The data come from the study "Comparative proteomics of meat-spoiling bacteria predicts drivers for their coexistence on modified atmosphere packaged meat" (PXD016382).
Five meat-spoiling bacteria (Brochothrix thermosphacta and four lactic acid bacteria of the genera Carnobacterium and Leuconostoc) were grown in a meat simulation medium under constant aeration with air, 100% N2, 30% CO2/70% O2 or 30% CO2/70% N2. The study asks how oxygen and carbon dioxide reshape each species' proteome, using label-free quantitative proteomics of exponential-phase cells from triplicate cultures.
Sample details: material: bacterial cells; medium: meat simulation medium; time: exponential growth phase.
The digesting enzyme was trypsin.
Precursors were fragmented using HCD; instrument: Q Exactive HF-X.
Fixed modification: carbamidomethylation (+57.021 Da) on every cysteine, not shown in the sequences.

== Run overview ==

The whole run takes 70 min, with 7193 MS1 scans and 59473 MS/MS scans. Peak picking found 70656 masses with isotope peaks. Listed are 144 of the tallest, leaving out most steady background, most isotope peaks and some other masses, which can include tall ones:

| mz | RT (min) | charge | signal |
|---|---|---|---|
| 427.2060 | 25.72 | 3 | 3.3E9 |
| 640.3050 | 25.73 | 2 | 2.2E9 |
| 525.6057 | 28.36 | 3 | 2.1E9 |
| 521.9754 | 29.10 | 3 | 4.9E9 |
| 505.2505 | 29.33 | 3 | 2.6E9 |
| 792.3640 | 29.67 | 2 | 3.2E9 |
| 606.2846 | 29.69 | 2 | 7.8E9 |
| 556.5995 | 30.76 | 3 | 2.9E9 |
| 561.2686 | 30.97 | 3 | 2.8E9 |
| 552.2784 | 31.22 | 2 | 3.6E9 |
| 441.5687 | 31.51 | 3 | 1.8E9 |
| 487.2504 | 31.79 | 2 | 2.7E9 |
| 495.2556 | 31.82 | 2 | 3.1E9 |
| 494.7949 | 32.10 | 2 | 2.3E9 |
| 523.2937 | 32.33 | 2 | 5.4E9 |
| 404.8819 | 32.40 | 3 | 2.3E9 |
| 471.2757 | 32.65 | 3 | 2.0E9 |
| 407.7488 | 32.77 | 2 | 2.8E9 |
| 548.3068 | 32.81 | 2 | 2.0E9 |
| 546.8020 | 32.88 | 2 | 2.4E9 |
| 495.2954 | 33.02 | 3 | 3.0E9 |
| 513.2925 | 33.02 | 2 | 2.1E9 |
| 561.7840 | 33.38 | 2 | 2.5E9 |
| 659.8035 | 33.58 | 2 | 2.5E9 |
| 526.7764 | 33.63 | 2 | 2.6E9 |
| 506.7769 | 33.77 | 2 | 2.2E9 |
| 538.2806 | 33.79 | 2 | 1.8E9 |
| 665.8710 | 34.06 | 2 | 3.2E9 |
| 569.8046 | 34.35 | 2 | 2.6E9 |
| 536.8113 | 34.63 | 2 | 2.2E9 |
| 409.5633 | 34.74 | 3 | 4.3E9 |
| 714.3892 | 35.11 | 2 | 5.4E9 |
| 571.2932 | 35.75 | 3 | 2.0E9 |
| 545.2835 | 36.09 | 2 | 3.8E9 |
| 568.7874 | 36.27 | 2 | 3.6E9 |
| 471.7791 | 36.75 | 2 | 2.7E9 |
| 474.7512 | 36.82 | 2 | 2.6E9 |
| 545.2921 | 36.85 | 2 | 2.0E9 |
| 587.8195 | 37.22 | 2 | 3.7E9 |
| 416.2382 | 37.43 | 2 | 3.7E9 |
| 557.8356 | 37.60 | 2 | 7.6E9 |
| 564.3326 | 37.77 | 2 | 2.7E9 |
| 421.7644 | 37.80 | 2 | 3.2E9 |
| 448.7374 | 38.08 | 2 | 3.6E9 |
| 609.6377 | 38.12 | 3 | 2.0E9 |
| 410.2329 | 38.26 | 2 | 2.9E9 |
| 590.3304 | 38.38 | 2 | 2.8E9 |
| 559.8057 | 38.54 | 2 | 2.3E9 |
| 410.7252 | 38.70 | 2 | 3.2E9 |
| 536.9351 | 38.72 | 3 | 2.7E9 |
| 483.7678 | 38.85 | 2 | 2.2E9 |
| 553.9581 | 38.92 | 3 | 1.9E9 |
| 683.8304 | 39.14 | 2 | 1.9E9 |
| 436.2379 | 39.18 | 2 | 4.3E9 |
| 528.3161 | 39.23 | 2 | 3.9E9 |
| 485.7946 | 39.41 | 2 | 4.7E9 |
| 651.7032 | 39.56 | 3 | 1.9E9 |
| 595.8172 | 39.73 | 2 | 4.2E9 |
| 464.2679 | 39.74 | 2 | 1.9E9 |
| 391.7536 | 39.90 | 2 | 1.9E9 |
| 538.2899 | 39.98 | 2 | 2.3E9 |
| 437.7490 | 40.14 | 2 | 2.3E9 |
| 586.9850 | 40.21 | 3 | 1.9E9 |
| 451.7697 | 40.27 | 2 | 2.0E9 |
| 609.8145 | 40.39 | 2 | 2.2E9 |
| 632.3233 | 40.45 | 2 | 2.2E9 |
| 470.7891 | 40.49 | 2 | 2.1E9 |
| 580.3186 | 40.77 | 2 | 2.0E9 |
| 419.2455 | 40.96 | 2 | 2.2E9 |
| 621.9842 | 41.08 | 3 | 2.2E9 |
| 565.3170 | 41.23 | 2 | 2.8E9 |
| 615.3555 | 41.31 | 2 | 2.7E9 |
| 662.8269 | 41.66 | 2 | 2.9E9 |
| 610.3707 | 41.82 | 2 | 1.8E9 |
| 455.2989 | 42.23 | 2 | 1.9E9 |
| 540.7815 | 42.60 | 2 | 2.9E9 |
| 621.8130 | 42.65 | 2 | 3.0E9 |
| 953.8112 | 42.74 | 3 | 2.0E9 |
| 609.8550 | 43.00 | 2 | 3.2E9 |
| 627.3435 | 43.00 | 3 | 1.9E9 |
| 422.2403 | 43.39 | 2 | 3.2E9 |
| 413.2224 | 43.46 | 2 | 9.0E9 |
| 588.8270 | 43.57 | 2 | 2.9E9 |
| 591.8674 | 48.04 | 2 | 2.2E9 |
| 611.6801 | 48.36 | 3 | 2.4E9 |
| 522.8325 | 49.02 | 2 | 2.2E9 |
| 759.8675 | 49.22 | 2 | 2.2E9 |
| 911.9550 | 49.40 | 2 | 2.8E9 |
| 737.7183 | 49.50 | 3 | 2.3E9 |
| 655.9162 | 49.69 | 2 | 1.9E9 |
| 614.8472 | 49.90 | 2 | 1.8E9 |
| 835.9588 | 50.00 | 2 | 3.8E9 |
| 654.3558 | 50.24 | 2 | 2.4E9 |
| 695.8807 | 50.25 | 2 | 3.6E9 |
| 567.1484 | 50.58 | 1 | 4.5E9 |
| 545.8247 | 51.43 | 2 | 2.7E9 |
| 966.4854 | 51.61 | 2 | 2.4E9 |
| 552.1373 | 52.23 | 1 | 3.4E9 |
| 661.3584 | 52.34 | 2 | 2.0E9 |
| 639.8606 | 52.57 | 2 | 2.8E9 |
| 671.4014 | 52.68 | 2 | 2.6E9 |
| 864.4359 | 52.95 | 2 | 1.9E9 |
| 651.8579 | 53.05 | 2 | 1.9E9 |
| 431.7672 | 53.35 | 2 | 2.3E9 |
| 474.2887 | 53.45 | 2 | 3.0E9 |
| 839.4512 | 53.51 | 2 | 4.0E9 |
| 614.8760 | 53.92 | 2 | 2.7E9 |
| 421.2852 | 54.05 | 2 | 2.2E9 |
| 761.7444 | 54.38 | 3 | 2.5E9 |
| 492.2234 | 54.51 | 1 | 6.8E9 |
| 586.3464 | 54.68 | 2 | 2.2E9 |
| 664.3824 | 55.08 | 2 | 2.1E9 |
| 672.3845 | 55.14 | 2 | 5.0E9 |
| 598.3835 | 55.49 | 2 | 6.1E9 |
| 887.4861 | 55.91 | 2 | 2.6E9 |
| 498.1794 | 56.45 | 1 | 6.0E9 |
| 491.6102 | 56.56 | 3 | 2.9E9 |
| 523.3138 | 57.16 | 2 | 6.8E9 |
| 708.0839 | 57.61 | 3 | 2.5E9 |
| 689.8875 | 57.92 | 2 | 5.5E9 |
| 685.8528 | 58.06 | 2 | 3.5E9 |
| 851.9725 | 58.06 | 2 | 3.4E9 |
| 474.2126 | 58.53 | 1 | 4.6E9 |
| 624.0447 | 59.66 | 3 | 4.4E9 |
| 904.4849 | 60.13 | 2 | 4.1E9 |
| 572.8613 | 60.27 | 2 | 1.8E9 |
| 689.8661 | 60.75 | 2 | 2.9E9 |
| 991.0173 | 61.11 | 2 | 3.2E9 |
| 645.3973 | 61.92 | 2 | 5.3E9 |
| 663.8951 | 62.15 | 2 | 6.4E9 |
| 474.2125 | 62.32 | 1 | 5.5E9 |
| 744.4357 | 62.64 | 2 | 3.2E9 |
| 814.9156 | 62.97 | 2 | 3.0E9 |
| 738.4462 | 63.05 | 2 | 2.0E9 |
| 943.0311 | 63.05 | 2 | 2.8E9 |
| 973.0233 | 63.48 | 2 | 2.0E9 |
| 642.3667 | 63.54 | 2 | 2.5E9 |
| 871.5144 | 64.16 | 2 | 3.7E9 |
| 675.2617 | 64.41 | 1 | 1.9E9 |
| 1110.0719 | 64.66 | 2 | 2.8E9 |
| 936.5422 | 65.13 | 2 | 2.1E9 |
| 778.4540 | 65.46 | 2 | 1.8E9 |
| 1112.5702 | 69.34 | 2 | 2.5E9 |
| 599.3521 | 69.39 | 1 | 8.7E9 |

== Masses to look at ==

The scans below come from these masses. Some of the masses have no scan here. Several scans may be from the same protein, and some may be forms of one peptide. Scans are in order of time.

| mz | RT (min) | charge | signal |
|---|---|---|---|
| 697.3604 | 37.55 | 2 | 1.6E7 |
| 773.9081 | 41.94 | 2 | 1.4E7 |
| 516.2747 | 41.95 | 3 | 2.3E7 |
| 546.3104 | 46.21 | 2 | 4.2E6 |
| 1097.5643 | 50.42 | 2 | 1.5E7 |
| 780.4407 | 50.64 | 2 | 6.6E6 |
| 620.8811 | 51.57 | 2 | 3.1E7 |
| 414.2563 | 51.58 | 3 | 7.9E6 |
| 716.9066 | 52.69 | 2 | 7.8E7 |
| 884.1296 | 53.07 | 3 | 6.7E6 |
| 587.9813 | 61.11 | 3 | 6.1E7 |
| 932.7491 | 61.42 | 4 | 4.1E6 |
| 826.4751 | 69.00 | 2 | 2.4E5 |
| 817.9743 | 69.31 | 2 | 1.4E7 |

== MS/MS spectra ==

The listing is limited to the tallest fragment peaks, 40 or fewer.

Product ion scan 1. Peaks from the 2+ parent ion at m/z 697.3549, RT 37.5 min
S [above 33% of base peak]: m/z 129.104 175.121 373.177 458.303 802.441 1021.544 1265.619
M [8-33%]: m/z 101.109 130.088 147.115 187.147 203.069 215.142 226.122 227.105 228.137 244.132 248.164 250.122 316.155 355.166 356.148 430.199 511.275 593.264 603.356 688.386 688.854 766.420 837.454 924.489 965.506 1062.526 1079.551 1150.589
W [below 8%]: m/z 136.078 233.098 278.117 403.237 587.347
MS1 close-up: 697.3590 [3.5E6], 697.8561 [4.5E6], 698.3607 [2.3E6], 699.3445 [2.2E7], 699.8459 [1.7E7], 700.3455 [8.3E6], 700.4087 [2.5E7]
Explained peaks: 175.12: y1, 403.24: y3, 603.36: y5, 766.42: y6, 837.45: y7, 924.49: y8, 1021.54: y9, 511.28: y9^2+, 1150.59: y10, 1265.62: y11, 244.13: b2, 373.18: b3, 226.12: b2-18, 227.11: b2-17, 355.17: b3-18, 356.15: b3-17, 101.11: a1, 688.85: prec-17^2+, 136.08: imm. Y
Call: KDEPSAYTVLDR
ID confidence: high
Alternative assignments: n/a

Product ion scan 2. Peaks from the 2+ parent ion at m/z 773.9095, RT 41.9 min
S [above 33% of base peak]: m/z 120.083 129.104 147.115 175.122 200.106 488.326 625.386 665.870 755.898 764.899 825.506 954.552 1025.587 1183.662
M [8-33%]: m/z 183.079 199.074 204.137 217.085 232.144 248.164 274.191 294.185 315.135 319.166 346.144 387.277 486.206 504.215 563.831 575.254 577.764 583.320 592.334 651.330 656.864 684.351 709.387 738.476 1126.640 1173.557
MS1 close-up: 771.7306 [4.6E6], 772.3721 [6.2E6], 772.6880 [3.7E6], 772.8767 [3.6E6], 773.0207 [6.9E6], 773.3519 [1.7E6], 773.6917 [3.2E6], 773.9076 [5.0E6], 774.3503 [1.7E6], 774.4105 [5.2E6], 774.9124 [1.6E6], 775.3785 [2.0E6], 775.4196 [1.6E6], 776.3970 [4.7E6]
Explained peaks: 175.12: y1, 274.19: y2, 387.28: y3, 488.33: y4, 625.39: y5, 738.48: y6, 825.51: y7, 954.55: y8, 1025.59: y9, 1126.64: y10, 1183.66: y11, 592.33: y11^2+, 665.87: y12^2+, 709.39: y13^2+, 217.09: b2, 656.86: y12-18^2+, 199.07: b2-18, 346.14: b3-18, 504.22: b5-18, 575.25: b6-18, 764.90: prec-18^2+, 120.08: imm. F
Call: ESFGTAESIHTIVR
ID confidence: very high
Alternative assignments: n/a

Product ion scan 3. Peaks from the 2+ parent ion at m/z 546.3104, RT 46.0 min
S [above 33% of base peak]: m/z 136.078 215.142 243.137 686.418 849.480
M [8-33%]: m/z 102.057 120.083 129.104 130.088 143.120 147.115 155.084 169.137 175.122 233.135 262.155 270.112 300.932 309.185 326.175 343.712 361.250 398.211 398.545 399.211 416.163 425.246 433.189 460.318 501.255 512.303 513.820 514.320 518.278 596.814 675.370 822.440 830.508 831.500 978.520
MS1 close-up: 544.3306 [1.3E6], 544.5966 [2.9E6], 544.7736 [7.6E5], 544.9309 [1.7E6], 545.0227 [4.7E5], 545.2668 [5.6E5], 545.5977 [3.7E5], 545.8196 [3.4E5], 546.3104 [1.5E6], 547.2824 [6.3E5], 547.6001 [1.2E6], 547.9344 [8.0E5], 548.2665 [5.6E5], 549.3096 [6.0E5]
Explained peaks: 147.12: y1, 361.25: y3, 460.32: y4, 686.42: y6, 343.71: y6^2+, 849.48: y7, 425.25: y7^2+, 978.52: y8, 243.14: b2, 129.10: y1-18, 130.09: y1-17, 215.14: a2, 326.18: int(PEV), 102.06: imm. E, 136.08: imm. Y
Call: LEYPEVTLK
ID confidence: very high
Alternative assignments: n/a

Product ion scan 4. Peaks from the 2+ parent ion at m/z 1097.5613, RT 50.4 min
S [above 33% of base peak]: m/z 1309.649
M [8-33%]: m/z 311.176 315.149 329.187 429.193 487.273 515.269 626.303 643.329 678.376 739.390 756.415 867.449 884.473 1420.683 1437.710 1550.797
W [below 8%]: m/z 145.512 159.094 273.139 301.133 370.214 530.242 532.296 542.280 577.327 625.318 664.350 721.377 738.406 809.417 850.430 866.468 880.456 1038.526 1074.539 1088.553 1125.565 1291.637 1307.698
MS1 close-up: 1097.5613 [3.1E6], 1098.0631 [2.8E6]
Explained peaks: 577.33: y5, 678.38: y6, 809.42: y7, 880.46: y8, 1038.53: y10, 1125.57: y11, 1309.65: y13, 1437.71: y14, 1550.80: y15, 329.19: b3, 515.27: b4, 643.33: b5, 756.42: b6, 884.47: b7, 1291.64: y13-18, 1420.68: y14-17, 311.18: b3-18, 625.32: b5-18, 626.30: b5-17, 738.41: b6-18, 739.39: b6-17, 866.47: b7-18, 867.45: b7-17, 487.27: a4, 1088.55: prec-17^2+, 273.14: int(NW-28), 301.13: int(NW), 315.15: int(WQ), 370.21: int(QLQ), 429.19: int(NWQ), 530.24: int(TNWQ), 542.28: int(NWQL), 159.09: imm. W
Call: LTNWQLQPSSSAAMTSTLEK as its M+1 isotope
ID confidence: very high
Alternative assignments: n/a

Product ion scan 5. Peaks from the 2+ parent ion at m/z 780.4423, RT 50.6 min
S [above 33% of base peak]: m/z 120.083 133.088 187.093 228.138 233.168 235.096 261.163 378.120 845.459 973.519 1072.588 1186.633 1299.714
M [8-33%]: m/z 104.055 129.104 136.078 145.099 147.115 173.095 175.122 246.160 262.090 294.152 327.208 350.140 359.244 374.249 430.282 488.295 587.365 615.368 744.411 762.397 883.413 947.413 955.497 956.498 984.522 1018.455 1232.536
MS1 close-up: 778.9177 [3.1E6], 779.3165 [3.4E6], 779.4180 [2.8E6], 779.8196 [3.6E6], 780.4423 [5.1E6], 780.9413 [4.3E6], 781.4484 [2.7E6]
Explained peaks: 175.12: y1, 246.16: y2, 359.24: y3, 430.28: y4, 615.37: y6, 744.41: y7, 845.46: y8, 973.52: y9, 1072.59: y10, 1186.63: y11, 1299.71: y12, 261.16: b2, 374.25: b3, 488.30: b4, 587.37: b5, 956.50: y9-17, 233.17: a2, 228.14: int(LN), 327.21: int(LNV), 120.08: imm. F
Call: FILNVQTENAAIAR
ID confidence: very high
Alternative assignments: n/a

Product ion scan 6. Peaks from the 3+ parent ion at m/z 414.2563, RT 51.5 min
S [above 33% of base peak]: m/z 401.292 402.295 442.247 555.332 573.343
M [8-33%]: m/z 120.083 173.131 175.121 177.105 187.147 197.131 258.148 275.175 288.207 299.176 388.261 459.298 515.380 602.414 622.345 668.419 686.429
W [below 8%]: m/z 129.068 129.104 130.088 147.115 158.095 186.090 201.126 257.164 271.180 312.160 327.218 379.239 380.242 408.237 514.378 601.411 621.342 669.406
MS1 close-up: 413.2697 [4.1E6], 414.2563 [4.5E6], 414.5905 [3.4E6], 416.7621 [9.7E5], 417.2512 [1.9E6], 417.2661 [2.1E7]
Explained peaks: 147.12: y1, 275.18: y2, 388.26: y3, 459.30: y4, 573.34: y5, 686.43: y6, 327.22: b3, 442.25: b4, 555.33: b5, 668.42: b6, 129.10: y1-18, 130.09: y1-17, 257.16: y2-18, 258.15: y2-17, 669.41: y6-17, 158.10: int(NA-28), 186.09: int(NA), 299.18: int(LNA)
Call: RGLDILNALQK
ID confidence: very high
Alternative assignments: n/a

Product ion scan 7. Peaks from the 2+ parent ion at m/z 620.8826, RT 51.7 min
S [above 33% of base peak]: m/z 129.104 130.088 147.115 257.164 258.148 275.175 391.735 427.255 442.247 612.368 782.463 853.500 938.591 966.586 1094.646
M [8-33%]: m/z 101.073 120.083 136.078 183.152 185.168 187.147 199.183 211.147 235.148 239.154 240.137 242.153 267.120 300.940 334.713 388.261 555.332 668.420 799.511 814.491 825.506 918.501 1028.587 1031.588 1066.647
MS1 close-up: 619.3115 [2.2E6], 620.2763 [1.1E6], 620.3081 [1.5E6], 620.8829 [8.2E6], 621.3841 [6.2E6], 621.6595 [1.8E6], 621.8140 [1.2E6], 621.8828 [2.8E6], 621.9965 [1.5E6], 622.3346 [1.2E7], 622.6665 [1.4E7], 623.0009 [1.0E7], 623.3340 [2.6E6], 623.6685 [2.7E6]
The same neutral mass as scan 6, at another charge and at about the same time. Shared peaks include that scan's b4, b5, b6, y1, y2 and y3.
Explained peaks: 147.12: y1, 275.18: y2, 388.26: y3, 799.51: y7, 442.25: b4, 555.33: b5, 668.42: b6, 334.71: b6^2+, 782.46: b7, 391.74: b7^2+, 853.50: b8, 427.26: b8^2+, 966.59: b9, 1094.65: b10, 129.10: y1-18, 130.09: y1-17, 257.16: y2-18, 258.15: y2-17, 1066.65: y10-18, 825.51: a8, 938.59: a9, 612.37: prec-17^2+, 242.15: int(LQ), 101.07: imm. Q
Call: RGLDILNALQK
ID confidence: very high
Alternative assignments: n/a

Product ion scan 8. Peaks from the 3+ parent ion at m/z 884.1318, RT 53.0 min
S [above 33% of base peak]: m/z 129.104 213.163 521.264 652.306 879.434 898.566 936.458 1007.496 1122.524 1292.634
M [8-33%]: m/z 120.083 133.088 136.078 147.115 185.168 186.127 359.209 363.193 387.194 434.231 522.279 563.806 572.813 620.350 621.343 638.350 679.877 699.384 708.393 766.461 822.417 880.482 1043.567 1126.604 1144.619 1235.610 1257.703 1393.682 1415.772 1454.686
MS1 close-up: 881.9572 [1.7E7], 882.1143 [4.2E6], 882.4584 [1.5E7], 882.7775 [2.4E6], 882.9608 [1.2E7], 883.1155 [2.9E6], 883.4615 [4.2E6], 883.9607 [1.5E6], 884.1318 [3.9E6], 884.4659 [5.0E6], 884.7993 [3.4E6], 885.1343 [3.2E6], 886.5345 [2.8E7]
Explained peaks: 147.12: y1, 363.19: y3, 434.23: y4, 521.26: y5, 652.31: y6, 822.42: y8, 879.43: y9, 936.46: y10, 1007.50: y11, 1122.52: y12, 1235.61: y13, 1292.63: y14, 1393.68: y15, 766.46: b7, 1043.57: b9, 1144.62: b10, 572.81: b10^2+, 1257.70: b11, 679.88: b12^2+, 1415.77: b13, 708.39: b13^2+, 129.10: y1-18, 1126.60: b10-18, 563.81: b10-18^2+, 620.35: b11-18^2+, 699.38: b13-18^2+, 387.19: int(TGID), 136.08: imm. Y
Call: KPLGEQINYTITGIDAGGGIMSATDK
ID confidence: very high
Alternative assignments: n/a

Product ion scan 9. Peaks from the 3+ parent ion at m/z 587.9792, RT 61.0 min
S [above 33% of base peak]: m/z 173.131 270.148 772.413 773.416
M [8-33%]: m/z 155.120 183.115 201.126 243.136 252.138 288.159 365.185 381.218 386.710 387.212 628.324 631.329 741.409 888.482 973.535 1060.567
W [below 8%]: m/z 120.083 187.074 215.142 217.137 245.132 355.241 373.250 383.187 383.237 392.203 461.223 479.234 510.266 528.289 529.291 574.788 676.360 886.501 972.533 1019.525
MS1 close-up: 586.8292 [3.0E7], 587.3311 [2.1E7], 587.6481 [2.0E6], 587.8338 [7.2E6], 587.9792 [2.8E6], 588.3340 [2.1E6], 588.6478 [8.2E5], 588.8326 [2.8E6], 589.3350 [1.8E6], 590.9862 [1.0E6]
Explained peaks: nothing assigned
Call: no reliable match

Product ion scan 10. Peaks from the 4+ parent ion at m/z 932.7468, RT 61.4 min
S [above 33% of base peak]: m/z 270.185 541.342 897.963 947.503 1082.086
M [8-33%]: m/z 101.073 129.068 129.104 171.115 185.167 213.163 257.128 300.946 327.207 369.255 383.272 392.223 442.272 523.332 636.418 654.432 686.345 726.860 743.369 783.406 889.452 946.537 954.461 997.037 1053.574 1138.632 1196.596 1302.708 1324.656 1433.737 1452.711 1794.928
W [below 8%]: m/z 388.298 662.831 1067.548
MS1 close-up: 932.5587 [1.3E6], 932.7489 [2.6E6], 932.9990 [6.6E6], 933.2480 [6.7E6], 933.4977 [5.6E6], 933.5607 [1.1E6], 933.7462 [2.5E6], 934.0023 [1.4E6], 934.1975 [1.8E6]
Explained peaks: 388.30: y3, 946.54: y8, 1302.71: y11, 1433.74: y12, 1794.93: y15, 897.96: y15^2+, 947.50: y16^2+, 997.04: y17^2+, 1053.57: y18^2+, 1082.09: y19^2+, 1138.63: y20^2+, 686.35: b6, 743.37: b7, 954.46: b9, 1067.55: b10, 1196.60: b11, 1324.66: b13, 662.83: b13^2+, 1452.71: b14, 726.86: b14^2+, 783.41: b15^2+, 129.10: y1-18, 889.45: y15-17^2+, 129.07: int(GA), 171.12: int(LG), 185.17: int(LV-28), 213.16: int(LV), 257.13: int(GAQ), 270.19: int(GLV), 369.26: int(GLVV), 383.27: int(LGLV), 101.07: imm. Q
Call: DKVDDLGPNLEGAQLGLVVPTYMENINSIEDLKK
ID confidence: high
Alternative assignments: n/a

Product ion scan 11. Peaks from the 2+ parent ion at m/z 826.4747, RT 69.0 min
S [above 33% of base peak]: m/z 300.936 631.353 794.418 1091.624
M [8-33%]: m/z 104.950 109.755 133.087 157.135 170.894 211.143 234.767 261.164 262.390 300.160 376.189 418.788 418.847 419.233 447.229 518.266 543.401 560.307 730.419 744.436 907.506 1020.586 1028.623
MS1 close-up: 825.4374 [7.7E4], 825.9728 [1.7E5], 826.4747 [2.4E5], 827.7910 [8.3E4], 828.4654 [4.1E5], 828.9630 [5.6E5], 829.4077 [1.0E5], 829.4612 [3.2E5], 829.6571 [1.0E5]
Explained peaks: 794.42: y8, 907.51: y9, 1020.59: y10, 1091.62: y11, 300.16: b3, 447.23: b4, 560.31: b5, 631.35: b6, 744.44: b7, 730.42: y8-64, 157.14: a2, 419.23: a4, 261.16: int(FL), 376.19: int(DFL)
Call: IADFLALIGATTGM[Oxidation]LK as its M+1 isotope
ID confidence: high
Alternative assignments: n/a

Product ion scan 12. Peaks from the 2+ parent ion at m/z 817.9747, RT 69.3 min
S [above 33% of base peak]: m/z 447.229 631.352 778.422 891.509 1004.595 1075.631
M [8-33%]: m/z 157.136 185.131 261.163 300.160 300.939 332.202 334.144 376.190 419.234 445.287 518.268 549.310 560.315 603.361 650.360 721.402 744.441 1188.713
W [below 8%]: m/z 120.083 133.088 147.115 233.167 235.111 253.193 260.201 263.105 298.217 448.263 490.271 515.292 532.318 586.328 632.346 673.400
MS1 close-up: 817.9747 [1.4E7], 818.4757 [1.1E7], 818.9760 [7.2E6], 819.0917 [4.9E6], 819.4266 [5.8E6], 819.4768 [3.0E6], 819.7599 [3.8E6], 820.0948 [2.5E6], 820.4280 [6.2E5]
Explained peaks: 147.12: y1, 260.20: y2, 448.26: y4, 549.31: y5, 650.36: y6, 721.40: y7, 778.42: y8, 891.51: y9, 1004.60: y10, 1075.63: y11, 1188.71: y12, 185.13: b2, 300.16: b3, 447.23: b4, 560.32: b5, 631.35: b6, 744.44: b7, 632.35: y6-18, 157.14: a2, 419.23: a4, 532.32: a5, 603.36: a6, 233.17: int(FL-28), 235.11: int(DF-28), 261.16: int(FL), 263.11: int(DF), 298.22: int(LAL), 332.20: int(FLA), 334.14: int(ADF), 376.19: int(DFL), 445.29: int(FLAL), 120.08: imm. F
Call: IADFLALIGATTGMLK
ID confidence: very high
Alternative assignments: n/a

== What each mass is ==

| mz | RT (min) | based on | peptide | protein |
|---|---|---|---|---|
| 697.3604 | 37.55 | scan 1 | KDEPSAYTVLDR | Glycine/betaine ABC transporter (A0A5F0MCJ6) |
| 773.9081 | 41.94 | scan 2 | ESFGTAESIHTIVR | Glycine/betaine ABC transporter (A0A5F0MCJ6) |
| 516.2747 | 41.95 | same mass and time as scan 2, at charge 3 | ESFGTAESIHTIVR | Glycine/betaine ABC transporter (A0A5F0MCJ6) |
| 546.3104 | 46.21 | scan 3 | LEYPEVTLK | whiA |
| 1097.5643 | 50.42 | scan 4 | LTNWQLQPSSSAAMTSTLEK as its M+1 isotope | Glycine/betaine ABC transporter (A0A5F0MCJ6) |
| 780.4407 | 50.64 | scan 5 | FILNVQTENAAIAR | whiA |
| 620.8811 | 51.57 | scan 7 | RGLDILNALQK | PIN/TRAM domain-containing protein (A0A2R7ZR79) |
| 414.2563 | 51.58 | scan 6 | RGLDILNALQK | PIN/TRAM domain-containing protein (A0A2R7ZR79) |
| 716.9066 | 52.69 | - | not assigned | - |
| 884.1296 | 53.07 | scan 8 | KPLGEQINYTITGIDAGGGIMSATDK | Glycine/betaine ABC transporter (A0A5F0MCJ6) |
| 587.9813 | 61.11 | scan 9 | not assigned | - |
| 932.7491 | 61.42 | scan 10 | DKVDDLGPNLEGAQLGLVVPTYMENINSIEDLKK | Glycine/betaine ABC transporter (A0A5F0MCJ6) |
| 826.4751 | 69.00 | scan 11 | IADFLALIGATTGM[Oxidation]LK as its M+1 isotope | whiA |
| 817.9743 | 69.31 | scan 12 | IADFLALIGATTGMLK | whiA |

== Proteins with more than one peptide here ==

- Scans 1, 2, 4, 8 and 10: 5 peptides of Glycine/betaine ABC transporter (CKN69_11010, A0A5F0MCJ6). These scans cover residues 31-56, 63-82, 114-127, 132-143 and 262-295 of its 295 residues.
- Scans 3, 5, 11 and 12: 3 peptides of Probable cell division protein WhiA (whiA, A0A2R7ZY59). These scans cover residues 42-55, 190-205 and 268-276 of its 315 residues.